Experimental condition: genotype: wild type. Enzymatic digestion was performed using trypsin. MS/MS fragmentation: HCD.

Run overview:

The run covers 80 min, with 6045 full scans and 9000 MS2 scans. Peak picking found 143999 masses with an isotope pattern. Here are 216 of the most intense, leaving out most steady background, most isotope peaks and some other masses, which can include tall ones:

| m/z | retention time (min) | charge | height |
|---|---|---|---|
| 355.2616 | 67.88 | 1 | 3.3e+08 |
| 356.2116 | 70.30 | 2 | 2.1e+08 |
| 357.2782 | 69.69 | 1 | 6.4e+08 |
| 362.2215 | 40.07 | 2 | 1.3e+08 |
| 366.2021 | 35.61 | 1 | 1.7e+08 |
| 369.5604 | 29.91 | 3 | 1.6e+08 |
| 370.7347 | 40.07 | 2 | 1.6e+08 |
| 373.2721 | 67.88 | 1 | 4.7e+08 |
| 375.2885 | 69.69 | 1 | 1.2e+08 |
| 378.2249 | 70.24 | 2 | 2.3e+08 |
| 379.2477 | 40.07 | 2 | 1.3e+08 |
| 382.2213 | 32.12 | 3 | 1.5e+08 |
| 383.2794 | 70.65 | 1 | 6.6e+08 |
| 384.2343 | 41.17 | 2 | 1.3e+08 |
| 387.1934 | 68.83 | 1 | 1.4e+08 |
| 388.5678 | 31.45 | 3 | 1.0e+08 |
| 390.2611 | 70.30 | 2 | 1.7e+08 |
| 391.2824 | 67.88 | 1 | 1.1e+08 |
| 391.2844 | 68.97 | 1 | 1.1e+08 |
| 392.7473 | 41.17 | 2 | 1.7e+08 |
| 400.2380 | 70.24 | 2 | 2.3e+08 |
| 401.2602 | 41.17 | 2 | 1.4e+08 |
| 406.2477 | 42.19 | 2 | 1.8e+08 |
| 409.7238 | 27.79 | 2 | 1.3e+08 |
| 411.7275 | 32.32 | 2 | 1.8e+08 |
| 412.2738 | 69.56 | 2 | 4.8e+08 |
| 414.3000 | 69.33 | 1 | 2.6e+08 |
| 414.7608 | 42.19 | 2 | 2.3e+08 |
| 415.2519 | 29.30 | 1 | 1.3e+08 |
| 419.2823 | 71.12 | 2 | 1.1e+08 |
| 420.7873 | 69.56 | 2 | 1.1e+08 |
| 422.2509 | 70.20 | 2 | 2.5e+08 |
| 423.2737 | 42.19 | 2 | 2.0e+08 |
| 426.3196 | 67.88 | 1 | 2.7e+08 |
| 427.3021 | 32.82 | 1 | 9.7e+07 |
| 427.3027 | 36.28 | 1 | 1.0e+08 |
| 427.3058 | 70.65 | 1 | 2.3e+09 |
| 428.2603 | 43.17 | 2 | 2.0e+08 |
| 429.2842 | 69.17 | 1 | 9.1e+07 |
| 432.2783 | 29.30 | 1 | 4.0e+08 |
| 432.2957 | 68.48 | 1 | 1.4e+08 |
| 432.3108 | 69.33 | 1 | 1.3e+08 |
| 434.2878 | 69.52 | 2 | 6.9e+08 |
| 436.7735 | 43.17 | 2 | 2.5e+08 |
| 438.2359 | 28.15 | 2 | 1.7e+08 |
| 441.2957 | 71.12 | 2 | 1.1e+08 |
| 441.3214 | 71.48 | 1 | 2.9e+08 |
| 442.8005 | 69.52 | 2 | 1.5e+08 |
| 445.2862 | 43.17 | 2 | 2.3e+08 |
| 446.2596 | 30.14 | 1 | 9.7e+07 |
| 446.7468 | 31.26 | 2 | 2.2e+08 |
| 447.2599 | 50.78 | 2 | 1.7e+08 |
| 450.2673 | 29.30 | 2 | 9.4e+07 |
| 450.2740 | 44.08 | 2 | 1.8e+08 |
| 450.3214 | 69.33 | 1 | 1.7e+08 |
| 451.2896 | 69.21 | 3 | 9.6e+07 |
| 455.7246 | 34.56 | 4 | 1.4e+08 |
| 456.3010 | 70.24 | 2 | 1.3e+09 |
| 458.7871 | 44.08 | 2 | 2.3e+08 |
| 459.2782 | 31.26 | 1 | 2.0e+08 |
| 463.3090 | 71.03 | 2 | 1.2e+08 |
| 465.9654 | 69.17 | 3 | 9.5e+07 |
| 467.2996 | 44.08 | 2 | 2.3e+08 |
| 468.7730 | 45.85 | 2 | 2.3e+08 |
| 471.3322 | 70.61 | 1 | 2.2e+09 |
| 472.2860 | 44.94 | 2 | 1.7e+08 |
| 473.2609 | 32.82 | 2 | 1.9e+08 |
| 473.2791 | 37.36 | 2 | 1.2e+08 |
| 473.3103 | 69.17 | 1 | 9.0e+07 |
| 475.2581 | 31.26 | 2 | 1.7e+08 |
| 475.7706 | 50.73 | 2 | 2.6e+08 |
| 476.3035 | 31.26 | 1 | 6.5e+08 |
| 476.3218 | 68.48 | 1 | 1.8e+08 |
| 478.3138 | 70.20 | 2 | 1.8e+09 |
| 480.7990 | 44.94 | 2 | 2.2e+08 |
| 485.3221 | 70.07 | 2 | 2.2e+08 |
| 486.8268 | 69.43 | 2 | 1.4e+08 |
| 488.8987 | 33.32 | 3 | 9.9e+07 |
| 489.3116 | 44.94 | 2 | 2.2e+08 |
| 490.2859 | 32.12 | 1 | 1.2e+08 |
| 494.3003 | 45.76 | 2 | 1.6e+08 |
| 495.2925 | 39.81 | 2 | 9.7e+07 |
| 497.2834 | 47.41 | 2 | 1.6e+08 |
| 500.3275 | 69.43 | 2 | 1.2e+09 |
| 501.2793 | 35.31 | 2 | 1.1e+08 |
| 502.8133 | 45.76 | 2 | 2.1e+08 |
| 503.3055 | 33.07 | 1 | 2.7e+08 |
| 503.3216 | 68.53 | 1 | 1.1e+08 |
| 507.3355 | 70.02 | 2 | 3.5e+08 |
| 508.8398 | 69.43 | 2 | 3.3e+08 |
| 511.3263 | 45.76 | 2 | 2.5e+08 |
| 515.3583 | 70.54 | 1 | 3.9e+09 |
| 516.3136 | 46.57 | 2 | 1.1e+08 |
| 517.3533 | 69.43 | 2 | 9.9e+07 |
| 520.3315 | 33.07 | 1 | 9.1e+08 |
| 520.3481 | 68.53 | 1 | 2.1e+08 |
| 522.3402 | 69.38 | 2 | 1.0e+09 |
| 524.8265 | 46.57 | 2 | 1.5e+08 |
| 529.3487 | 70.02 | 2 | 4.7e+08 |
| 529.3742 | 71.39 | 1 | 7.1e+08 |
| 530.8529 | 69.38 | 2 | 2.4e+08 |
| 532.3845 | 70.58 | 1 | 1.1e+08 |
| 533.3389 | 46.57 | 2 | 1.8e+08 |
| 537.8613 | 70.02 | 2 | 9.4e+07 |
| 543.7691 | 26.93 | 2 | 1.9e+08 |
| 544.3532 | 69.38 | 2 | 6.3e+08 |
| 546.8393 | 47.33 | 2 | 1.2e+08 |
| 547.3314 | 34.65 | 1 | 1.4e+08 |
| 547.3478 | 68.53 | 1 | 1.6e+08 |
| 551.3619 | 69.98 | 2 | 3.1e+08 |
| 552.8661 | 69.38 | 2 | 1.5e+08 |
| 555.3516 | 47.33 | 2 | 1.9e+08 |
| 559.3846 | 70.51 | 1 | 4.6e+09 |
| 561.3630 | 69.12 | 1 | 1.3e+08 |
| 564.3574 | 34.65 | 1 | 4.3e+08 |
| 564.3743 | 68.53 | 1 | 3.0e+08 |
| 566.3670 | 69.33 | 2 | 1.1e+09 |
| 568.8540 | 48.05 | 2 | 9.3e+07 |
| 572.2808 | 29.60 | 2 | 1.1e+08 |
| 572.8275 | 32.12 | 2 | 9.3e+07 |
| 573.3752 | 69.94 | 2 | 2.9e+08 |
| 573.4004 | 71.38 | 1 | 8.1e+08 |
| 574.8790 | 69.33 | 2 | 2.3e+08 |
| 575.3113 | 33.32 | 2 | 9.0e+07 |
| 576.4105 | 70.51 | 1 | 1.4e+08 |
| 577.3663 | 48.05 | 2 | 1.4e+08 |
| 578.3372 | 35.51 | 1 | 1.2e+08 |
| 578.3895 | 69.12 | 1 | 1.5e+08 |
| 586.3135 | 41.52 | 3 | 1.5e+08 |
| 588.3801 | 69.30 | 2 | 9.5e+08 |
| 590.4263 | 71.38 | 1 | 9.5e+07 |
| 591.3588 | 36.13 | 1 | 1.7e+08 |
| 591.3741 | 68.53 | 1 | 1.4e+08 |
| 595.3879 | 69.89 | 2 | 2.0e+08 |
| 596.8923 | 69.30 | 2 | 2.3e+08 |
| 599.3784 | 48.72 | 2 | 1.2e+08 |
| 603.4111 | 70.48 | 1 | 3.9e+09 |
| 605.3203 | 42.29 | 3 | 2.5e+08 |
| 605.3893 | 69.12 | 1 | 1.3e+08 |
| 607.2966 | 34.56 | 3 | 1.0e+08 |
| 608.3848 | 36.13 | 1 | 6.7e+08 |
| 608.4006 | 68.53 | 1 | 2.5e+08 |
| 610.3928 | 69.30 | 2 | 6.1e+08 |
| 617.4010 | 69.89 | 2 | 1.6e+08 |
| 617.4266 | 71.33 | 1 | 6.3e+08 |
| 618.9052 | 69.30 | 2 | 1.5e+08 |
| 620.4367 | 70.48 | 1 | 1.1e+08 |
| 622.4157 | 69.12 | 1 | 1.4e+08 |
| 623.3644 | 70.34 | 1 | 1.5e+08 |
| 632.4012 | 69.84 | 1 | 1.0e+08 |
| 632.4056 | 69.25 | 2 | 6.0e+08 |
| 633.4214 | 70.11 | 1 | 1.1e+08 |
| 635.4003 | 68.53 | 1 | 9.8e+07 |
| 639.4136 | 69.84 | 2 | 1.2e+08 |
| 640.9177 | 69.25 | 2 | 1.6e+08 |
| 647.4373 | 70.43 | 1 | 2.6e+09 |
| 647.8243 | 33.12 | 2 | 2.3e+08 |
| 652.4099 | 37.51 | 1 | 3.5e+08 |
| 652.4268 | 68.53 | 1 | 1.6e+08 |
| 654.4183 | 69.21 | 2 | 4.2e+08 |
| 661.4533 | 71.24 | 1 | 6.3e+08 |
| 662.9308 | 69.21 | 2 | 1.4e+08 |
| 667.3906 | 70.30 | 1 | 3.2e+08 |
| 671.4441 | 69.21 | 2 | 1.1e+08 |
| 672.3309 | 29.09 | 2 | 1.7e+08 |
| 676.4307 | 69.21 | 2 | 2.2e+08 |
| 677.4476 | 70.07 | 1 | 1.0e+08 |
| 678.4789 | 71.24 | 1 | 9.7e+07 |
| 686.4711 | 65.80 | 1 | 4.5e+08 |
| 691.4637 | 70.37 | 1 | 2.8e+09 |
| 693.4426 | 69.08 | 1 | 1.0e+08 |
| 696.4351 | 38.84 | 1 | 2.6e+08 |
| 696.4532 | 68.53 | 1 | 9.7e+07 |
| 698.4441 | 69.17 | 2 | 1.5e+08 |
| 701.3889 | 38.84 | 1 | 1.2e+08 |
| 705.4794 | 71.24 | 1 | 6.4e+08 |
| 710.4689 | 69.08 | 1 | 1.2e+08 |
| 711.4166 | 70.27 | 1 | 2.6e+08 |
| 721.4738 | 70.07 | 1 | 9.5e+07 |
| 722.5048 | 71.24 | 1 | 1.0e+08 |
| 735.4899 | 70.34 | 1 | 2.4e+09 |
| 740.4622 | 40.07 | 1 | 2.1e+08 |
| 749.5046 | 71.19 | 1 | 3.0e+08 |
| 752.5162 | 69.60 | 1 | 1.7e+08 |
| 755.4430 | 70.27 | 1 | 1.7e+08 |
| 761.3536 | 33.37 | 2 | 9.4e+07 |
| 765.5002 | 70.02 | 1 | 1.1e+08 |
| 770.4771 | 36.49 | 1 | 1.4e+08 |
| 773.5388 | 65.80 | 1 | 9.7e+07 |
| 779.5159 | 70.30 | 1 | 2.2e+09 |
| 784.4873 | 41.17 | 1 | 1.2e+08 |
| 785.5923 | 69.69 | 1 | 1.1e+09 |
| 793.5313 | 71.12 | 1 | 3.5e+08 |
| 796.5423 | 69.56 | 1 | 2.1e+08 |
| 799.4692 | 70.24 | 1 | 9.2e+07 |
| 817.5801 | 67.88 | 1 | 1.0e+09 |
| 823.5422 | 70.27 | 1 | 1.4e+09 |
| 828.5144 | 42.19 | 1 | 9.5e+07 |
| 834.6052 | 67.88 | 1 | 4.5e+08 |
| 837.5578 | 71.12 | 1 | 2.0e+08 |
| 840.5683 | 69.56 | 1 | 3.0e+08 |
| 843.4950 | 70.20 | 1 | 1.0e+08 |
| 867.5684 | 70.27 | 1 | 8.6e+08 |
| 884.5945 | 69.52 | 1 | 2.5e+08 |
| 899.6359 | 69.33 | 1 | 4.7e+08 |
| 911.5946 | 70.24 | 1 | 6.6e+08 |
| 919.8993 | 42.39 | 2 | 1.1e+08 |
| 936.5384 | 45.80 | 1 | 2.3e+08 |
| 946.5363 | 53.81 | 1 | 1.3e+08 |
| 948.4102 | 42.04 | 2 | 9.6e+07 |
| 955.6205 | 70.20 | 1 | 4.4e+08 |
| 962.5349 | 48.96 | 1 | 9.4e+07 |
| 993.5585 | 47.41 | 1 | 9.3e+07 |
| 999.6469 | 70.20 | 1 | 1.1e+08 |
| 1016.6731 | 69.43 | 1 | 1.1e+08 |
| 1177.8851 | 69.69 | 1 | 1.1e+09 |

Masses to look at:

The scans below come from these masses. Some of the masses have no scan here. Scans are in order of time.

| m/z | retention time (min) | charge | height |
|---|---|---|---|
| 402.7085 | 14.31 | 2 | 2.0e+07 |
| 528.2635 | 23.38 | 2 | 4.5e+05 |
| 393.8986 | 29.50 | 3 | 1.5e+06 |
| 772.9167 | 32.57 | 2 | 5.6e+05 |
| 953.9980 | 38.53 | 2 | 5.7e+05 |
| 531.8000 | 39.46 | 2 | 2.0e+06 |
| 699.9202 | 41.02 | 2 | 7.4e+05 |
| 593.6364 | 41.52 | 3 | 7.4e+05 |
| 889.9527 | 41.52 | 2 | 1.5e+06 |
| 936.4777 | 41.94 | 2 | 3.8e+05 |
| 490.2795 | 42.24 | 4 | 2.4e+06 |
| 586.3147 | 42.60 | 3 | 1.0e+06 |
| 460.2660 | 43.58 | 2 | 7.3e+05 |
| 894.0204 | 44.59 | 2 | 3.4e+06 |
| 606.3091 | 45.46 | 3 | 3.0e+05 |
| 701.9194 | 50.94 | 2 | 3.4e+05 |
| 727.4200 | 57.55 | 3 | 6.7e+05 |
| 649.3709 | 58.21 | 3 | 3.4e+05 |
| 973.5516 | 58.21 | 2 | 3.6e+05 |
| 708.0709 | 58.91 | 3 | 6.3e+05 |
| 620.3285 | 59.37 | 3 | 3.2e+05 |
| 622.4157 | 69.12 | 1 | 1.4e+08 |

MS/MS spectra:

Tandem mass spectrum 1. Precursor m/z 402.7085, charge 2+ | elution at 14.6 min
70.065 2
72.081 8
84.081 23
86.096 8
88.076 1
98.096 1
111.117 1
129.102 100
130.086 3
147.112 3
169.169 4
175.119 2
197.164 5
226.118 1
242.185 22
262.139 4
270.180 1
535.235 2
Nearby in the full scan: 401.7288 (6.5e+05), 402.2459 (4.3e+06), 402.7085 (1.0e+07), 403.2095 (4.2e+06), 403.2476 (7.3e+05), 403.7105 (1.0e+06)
Best candidate: [+57.0215]-VLSGEDK 0.35
Peak annotations: 72.08: V immonium, 84.08: K-NH3 immonium, 86.10: L/I immonium, 129.10: a1, 130.09: y1-NH3, 147.11: y1, 242.19: a2, 262.14: y2, 270.18: b2, 535.24: y5

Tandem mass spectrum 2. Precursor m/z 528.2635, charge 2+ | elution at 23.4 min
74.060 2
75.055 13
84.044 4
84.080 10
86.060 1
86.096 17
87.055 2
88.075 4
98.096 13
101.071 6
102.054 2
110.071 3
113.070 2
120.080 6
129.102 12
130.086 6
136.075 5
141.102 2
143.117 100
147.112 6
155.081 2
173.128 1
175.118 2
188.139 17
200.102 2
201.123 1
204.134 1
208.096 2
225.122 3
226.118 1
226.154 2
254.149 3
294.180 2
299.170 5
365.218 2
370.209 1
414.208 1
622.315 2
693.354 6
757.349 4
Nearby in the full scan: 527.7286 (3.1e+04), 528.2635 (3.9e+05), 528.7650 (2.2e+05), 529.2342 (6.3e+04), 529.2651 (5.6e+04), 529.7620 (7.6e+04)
Best candidate: [+57.0215]-IQASSM[+15.9949]AFK 0.70
Peak annotations: 84.04: Q-NH3 immonium, 84.08: K-NH3 immonium, 86.10: L/I immonium, 101.07: Q immonium, 120.08: F immonium, 129.10: y1-H2O, 130.09: y1-NH3, 143.12: a1, 147.11: y1, 200.10: int. QA, 294.18: y2, 299.17: b2, 365.22: y3, 370.21: b3, 622.32: y6-CH4SO, 693.35: y7-CH4SO, 757.35: y7

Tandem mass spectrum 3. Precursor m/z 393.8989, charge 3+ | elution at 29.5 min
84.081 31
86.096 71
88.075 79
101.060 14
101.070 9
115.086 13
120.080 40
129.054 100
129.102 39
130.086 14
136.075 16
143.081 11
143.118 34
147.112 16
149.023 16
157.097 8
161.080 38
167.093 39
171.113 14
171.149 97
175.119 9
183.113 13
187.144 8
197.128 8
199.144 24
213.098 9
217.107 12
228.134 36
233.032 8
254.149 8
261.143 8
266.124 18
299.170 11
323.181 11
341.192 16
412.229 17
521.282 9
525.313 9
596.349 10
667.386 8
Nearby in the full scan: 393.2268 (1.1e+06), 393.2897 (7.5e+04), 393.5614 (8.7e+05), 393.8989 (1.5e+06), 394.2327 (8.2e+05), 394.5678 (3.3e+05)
Best candidate: [+57.0215]-VVAGVATALGHK 0.25
Peak annotations: 84.08: K-NH3 immonium, 86.10: L/I immonium, 129.10: a1, 130.09: y1-NH3, 147.11: y1, 157.10: b1, 323.18: y3-H2O, 341.19: y3, 525.31: y5

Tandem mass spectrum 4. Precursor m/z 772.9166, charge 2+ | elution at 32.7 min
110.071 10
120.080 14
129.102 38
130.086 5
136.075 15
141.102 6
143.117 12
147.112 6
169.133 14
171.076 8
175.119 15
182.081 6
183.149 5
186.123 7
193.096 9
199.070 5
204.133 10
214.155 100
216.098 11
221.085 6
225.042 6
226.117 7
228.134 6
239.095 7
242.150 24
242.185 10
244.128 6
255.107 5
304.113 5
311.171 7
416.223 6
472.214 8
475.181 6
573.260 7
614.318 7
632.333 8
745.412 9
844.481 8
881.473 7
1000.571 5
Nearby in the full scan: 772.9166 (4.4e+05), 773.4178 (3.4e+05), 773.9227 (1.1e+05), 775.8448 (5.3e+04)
Best candidate: [+57.0215]-AISESGVVINTNVGK 0.70
Peak annotations: 129.10: y1-H2O, 130.09: y1-NH3, 147.11: y1, 186.12: y2-H2O, 204.13: y2, 214.16: a2, 216.10: int. NT, 226.12: int. SGV-H2O, 228.13: int. IN, 242.15: b2, 244.13: int. SGV, 304.11: int. SES, 311.17: b3-H2O, 614.32: y6-H2O, 632.33: y6, 745.41: y7, 844.48: y8, 1000.57: y10

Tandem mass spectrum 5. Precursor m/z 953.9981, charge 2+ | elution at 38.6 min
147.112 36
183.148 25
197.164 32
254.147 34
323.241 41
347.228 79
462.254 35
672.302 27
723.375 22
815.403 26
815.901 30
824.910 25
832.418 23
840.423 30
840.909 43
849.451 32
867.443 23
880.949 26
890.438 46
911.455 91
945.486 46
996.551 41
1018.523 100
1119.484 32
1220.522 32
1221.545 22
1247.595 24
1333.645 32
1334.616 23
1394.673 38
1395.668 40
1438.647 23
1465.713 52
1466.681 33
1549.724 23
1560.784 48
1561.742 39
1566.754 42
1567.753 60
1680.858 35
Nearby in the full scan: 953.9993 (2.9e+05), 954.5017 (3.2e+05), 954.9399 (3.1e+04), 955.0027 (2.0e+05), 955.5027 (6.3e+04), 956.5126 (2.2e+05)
Best candidate: no reliable match

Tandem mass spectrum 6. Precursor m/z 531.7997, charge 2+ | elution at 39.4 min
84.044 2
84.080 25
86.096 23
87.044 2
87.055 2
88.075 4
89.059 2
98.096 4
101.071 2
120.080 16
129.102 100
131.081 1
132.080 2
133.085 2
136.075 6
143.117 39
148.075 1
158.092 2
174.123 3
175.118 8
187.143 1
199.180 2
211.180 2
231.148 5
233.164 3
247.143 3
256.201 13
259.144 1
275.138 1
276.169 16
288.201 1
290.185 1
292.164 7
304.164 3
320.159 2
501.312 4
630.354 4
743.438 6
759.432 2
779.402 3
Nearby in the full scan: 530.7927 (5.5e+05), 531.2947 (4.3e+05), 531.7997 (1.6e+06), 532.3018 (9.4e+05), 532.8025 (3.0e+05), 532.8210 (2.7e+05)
Best candidate: [+57.0215]-LLNTFLER 0.25
Peak annotations: 84.04: E-H2O immonium, 86.10: L/I immonium, 87.06: N immonium, 120.08: F immonium, 143.12: a1, 158.09: y1-NH3, 175.12: y1, 256.20: a2, 304.16: y2, 759.43: b6, 779.40: y6

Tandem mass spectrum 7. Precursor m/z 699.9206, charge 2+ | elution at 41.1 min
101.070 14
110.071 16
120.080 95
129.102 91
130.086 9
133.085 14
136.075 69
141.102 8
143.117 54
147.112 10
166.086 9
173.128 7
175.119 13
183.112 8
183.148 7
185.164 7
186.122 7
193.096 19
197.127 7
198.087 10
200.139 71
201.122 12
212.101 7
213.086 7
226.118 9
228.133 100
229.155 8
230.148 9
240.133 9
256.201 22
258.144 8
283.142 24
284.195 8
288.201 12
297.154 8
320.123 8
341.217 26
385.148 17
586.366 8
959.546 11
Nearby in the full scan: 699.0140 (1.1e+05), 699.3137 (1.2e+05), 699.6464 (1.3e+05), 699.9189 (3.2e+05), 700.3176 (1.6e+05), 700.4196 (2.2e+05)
Best candidate: [+57.0215]-VAIVGAGVSGLASIK 0.40
Peak annotations: 129.10: a1, 130.09: y1-NH3, 147.11: y1, 200.14: a2, 228.13: b2, 240.13: int. SGL-H2O, 258.14: int. SGL, 284.20: int. AIV, 341.22: b3, 959.55: y11

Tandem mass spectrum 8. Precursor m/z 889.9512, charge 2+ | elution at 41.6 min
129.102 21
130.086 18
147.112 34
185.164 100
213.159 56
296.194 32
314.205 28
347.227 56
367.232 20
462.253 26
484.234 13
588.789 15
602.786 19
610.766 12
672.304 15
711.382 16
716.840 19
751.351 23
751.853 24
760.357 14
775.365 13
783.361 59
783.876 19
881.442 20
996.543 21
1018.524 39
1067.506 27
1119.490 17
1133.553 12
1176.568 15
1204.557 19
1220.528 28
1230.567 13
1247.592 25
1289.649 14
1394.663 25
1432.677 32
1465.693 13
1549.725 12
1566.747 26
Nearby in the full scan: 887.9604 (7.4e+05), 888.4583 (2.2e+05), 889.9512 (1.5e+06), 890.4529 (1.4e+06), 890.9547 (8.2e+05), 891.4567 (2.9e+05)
Best candidate: VITAFNDGLNHLDSLK with a sodium ion in place of a proton (+21.982 Da) (unlocalised) 0.90
Peak annotations: 129.10: y1-H2O, 130.09: y1-NH3, 147.11: y1, 185.16: a2, 213.16: b2, 296.19: b3-H2O, 314.21: b3, 347.23: y3, 367.23: b4-H2O, 462.25: y4, 602.79: b11^2, 716.84: b13^2, 751.35: b14-H2O^2, 751.85: b14-H2O^2 isotope, 760.36: b14^2, 775.37: y14-NH3^2, 783.36: b7, 783.88: y14^2, 881.44: precursor-NH3^2, 996.54: y9, 1067.51: b10, 1133.55: y10, 1176.57: a11, 1204.56: b11, 1230.57: y11-NH3, 1247.59: y11, 1394.66: y12, 1432.68: b13, 1465.69: y13, 1549.73: y14-NH3, 1566.75: y14

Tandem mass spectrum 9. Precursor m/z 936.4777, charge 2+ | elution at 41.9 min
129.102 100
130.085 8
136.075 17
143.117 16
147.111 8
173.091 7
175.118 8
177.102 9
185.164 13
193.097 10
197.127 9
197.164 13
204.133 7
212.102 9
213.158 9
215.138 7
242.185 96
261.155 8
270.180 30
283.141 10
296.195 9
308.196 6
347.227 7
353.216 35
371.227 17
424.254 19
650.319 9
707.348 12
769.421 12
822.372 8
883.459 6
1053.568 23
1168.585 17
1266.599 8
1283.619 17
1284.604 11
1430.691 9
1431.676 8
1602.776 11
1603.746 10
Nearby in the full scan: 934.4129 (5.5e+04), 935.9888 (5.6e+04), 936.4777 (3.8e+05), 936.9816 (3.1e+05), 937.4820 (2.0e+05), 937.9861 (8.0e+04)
Best candidate: [+57.0215]-VITAFNDDLNHLDSLK 0.35
Peak annotations: 129.10: a1, 130.09: y1-NH3, 147.11: y1, 173.09: int. TA, 197.13: int. IT-H2O, 215.14: int. IT, 242.19: a2, 270.18: b2, 347.23: y3, 353.22: b3-H2O, 371.23: b3, 424.25: b4-H2O, 1266.60: y11-NH3, 1283.62: y11, 1430.69: y12, 1602.78: y14

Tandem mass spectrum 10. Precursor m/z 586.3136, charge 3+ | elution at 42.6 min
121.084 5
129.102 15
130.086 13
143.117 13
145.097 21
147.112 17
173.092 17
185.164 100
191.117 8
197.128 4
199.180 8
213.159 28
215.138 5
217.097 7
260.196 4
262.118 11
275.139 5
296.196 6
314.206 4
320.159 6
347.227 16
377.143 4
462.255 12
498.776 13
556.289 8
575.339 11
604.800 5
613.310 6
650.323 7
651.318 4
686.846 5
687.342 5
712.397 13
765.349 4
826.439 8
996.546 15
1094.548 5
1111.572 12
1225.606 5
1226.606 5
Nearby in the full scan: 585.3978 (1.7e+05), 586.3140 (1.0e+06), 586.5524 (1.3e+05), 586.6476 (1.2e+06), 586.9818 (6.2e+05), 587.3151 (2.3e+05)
Against scan 8, the neutral mass is about 21.97 Da lighter. Shared peaks include scan 8's b2, b3, y1, y3, y4 and y9. Shifted by that mass: that scan's y10 to 1111.57, y11 to 1225.61.
Best candidate: VITAFNDGLNHLDSLK 0.99
Peak annotations: 129.10: y1-H2O, 130.09: y1-NH3, 145.10: int. TA-CO, 147.11: y1, 173.09: int. TA, 185.16: a2, 197.13: int. IT-H2O, 213.16: b2, 215.14: int. IT, 260.20: y2, 262.12: int. FN, 296.20: b3-H2O, 314.21: b3, 320.16: int. TAF, 347.23: y3, 377.14: int. FND, 462.26: y4, 498.78: y9^2, 556.29: y10^2, 575.34: y5, 604.80: y11-NH3^2, 613.31: y11^2, 686.85: y12^2, 687.34: y12^2 isotope, 712.40: y6, 826.44: y7, 996.55: y9, 1094.55: y10-NH3, 1111.57: y10, 1225.61: y11, 1226.61: y11 isotope

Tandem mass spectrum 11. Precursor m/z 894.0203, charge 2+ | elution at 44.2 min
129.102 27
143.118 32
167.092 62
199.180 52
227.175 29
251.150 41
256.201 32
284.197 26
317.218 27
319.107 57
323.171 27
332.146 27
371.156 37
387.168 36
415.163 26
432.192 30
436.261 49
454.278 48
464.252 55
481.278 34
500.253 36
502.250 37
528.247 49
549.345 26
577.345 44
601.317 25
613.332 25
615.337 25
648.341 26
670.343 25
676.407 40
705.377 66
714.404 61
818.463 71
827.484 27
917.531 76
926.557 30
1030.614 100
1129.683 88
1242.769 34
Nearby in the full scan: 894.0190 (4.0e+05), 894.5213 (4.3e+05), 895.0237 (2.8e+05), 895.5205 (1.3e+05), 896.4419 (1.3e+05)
Best candidate: LLGNM[+15.9949]IVIVLGH[+57.0215]HLGK 0.70
Peak annotations: 129.10: y1-H2O, 199.18: a2, 227.18: b2, 251.15: int. HL, 256.20: a3, 284.20: b3, 317.22: y3, 319.11: int. GNM[+15.9949], 332.15: int. H[+57.0215]H, 432.19: int. LGNM[+15.9949], 454.28: y4, 481.28: b5-CH4SO, 502.25: int. LGH[+57.0215]H, 528.25: b5-NH3, 705.38: y6, 818.46: y7, 917.53: y8, 1030.61: y9, 1129.68: y10, 1242.77: y11

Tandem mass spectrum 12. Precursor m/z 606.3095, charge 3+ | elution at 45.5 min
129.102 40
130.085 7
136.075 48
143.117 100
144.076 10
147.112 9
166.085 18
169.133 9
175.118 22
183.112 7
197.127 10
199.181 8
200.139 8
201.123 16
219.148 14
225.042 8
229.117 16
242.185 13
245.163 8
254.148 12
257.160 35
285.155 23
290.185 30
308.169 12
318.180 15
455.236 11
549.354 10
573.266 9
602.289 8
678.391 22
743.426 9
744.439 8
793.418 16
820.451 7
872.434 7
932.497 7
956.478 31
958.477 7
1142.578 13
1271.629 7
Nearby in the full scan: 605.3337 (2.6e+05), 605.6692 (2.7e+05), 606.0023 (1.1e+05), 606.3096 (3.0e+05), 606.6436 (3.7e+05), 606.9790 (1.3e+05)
Best candidate: [+57.0215]-IFVEESVYDEFVKR 0.70
Peak annotations: 136.08: Y immonium, 143.12: a1, 175.12: y1, 201.12: int. VE-CO, 229.12: int. VE, 290.19: a2, 318.18: b2, 549.35: y4, 678.39: y5, 793.42: y6, 956.48: y7, 1142.58: y9, 1271.63: y10

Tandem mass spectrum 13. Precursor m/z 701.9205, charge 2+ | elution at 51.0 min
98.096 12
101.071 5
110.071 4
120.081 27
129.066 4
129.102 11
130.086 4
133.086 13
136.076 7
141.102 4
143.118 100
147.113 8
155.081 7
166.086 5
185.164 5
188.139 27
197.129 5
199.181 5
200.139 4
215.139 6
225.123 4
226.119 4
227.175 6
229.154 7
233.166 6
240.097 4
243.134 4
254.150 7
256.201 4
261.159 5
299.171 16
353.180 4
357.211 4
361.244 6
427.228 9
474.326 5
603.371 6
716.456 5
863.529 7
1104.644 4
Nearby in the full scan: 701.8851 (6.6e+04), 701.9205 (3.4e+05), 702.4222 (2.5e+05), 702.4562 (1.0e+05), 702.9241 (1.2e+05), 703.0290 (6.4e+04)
Best candidate: [+57.0215]-LQQLFIELTLK 0.65; [+57.0215]-LQQIFIELTLK 0.10
Peak annotations, taking the likeliest candidate: 101.07: Q immonium, 120.08: F immonium, 129.10: y1-H2O, 130.09: y1-NH3, 143.12: a1, 147.11: y1, 197.13: int. LT-H2O, 215.14: int. LT, 225.12: int. IE-H2O, 233.17: int. LF-CO, 243.13: int. IE, 261.16: int. LF, 299.17: b2, 361.24: y3, 427.23: b3, 474.33: y4, 603.37: y5, 716.46: y6, 863.53: y7

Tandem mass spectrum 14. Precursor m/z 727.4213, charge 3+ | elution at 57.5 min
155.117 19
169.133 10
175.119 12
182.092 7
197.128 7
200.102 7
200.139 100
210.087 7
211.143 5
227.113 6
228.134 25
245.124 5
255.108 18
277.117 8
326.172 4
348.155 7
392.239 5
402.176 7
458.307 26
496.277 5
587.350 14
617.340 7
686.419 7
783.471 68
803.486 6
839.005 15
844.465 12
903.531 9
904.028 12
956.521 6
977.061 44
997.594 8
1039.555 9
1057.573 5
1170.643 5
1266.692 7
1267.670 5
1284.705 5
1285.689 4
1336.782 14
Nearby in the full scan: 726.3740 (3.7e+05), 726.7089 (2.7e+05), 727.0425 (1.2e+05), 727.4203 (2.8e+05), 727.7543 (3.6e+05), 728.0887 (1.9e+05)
Best candidate: [+57.0215]-GIFEALRPLETLPVEGLIR 0.70
Peak annotations: 169.13: int. PV-CO, 175.12: y1, 197.13: int. PV, 200.14: a2, 211.14: int. PL, 228.13: b2, 277.12: int. FE, 326.17: int. PVE, 348.16: int. FEA, 392.24: y7^2, 458.31: y4, 496.28: int. PVEGL, 587.35: y5, 686.42: y6, 783.47: y7, 803.49: y14^2, 839.01: y15^2, 844.47: b7, 903.53: y16^2, 904.03: y16^2 isotope, 977.06: y17^2, 997.59: y9, 1266.69: b11-H2O, 1267.67: b11-NH3, 1336.78: y12

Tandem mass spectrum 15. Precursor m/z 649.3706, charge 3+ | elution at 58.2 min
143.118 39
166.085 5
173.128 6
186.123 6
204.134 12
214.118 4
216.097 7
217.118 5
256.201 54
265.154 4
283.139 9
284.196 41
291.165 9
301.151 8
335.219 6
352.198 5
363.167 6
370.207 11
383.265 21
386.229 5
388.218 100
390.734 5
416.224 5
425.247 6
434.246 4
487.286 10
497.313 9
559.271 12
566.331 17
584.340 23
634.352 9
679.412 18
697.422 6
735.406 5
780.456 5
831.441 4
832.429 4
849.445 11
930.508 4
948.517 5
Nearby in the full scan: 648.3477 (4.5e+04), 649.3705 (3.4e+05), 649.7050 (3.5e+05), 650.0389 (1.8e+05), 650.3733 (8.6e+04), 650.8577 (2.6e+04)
Best candidate: [+57.0215]-ILVNSITSLVNTFVPSGK 0.75
Peak annotations: 143.12: a1, 186.12: y2-H2O, 204.13: y2, 214.12: int. VN, 216.10: int. NT, 256.20: a2, 283.14: int. VNS-H2O, 284.20: b2, 291.17: y3, 301.15: int. VNS, 363.17: int. NTF, 370.21: y4-H2O, 383.27: b3, 388.22: y4, 416.22: y8-H2O^2, 487.29: y5, 566.33: b5-H2O, 584.34: b5, 634.35: y6, 679.41: b6-H2O, 697.42: b6, 735.41: y7, 780.46: b7-H2O, 831.44: y8-H2O, 849.45: y8, 930.51: y9-H2O, 948.52: y9

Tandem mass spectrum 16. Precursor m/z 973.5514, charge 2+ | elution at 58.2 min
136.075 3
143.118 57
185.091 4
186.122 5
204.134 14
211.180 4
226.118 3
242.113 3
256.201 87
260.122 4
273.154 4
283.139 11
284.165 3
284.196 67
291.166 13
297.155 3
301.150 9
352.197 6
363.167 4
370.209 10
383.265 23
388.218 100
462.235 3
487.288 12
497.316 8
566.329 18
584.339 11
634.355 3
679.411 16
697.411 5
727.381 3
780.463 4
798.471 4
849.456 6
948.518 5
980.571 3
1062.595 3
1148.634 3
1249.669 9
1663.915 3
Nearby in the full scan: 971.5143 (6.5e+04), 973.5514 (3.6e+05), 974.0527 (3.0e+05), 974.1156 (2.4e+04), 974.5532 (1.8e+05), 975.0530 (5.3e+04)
Best candidate: [+57.0215]-ILVNSITSLVNTFVPSGK 0.75
Peak annotations: 143.12: a1, 185.09: int. PS, 186.12: y2-H2O, 204.13: y2, 242.11: int. PSG, 256.20: a2, 273.15: y3-H2O, 283.14: int. VNS-H2O, 284.20: b2, 291.17: y3, 301.15: int. VNS, 363.17: int. NTF, 370.21: y4-H2O, 383.27: b3, 388.22: y4, 462.24: int. VNTF, 487.29: y5, 566.33: b5-H2O, 584.34: b5, 634.36: y6, 679.41: b6-H2O, 780.46: b7-H2O, 798.47: b7, 948.52: y9, 980.57: b9-H2O, 1148.63: y11, 1249.67: y12

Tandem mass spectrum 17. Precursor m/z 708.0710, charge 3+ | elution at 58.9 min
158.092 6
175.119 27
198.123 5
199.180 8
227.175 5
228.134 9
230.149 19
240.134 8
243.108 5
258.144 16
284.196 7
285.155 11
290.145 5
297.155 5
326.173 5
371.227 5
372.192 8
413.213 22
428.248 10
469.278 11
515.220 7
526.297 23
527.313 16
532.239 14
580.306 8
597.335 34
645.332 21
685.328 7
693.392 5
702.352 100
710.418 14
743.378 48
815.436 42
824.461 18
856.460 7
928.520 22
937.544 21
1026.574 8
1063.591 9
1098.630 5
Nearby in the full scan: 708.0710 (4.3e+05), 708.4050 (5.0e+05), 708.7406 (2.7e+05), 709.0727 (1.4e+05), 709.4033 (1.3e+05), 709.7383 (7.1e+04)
Best candidate: [+57.0215]-LNQLAINLSGIILGINQDR 0.65
Peak annotations: 158.09: y1-NH3, 175.12: y1, 199.18: int. II-CO, 227.18: int. II, 228.13: int. IN, 240.13: int. LSG-H2O, 243.11: int. NQ, 258.14: int. LSG, 284.20: int. GII, 285.16: b2, 290.15: y2, 371.23: int. LSGI, 413.21: b3, 428.25: int. INLS, 515.22: y4-NH3, 526.30: b4, 580.31: b5-NH3, 597.34: b5, 645.33: y5, 685.33: y6-NH3, 693.39: b6-NH3, 702.35: y6, 710.42: b6, 815.44: y7, 824.46: b7, 928.52: y8, 937.54: b8, 1063.59: b10-H2O, 1098.63: y10

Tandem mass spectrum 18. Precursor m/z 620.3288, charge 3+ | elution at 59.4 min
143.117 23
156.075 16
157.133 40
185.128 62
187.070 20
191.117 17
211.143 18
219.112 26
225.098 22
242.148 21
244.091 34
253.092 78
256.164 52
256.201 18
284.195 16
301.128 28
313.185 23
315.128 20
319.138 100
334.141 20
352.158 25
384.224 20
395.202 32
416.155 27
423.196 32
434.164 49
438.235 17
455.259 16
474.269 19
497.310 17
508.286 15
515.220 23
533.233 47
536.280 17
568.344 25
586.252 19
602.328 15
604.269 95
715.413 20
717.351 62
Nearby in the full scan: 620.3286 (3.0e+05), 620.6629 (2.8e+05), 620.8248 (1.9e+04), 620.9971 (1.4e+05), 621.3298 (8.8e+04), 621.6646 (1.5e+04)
Best candidate: IAALQAFADQLIAVDHY 0.99
Peak annotations: 157.13: a2, 185.13: b2, 187.07: int. AD, 191.12: int. AF-CO, 219.11: int. AF, 225.10: int. DH-CO, 242.15: int. LQ, 244.09: int. DQ, 253.09: int. DH, 256.16: b3, 284.20: int. IAV, 301.13: y2-H2O, 313.19: int. ALQ, 315.13: int. ADQ, 319.14: y2, 352.16: int. VDH, 384.22: int. AALQ, 416.16: y3-H2O, 423.20: int. AVDH, 434.16: y3, 497.31: b5, 515.22: y4-H2O, 533.23: y4, 568.34: b6, 604.27: y5, 715.41: b7, 717.35: y6

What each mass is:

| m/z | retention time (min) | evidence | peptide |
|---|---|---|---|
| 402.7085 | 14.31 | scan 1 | [+57.0215]-VLSGEDK (only a guess) |
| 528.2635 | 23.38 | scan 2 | [+57.0215]-IQASSM[+15.9949]AFK (uncertain) |
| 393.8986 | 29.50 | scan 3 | [+57.0215]-VVAGVATALGHK (only a guess) |
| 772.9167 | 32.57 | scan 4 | [+57.0215]-AISESGVVINTNVGK (uncertain) |
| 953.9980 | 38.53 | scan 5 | unknown |
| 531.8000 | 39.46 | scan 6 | [+57.0215]-LLNTFLER (only a guess) |
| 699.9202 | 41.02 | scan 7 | [+57.0215]-VAIVGAGVSGLASIK (only a guess) |
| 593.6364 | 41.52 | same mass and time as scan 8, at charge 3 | VITAFNDGLNHLDSLK and a sodium ion in place of a proton (+21.982 Da), position not fixed by the fragments |
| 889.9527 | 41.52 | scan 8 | VITAFNDGLNHLDSLK + a sodium ion in place of a proton (+21.982 Da) (site open) |
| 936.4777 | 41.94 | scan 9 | [+57.0215]-VITAFNDDLNHLDSLK (only a guess) |
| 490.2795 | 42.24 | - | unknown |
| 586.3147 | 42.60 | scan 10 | VITAFNDGLNHLDSLK |
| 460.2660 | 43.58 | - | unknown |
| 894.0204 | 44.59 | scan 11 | LLGNM[+15.9949]IVIVLGH[+57.0215]HLGK (uncertain) |
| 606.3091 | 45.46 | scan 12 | [+57.0215]-IFVEESVYDEFVKR (uncertain) |
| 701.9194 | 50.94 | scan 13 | [+57.0215]-LQQLFIELTLK (uncertain) |
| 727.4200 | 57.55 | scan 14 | [+57.0215]-GIFEALRPLETLPVEGLIR (uncertain) |
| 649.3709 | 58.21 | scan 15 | [+57.0215]-ILVNSITSLVNTFVPSGK (uncertain) |
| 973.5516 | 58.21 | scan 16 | [+57.0215]-ILVNSITSLVNTFVPSGK (uncertain) |
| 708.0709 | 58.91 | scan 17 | [+57.0215]-LNQLAINLSGIILGINQDR (uncertain) |
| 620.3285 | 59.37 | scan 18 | IAALQAFADQLIAVDHY |
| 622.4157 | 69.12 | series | probably an ethoxylated polymer, in a series 44.026 Da apart in neutral mass |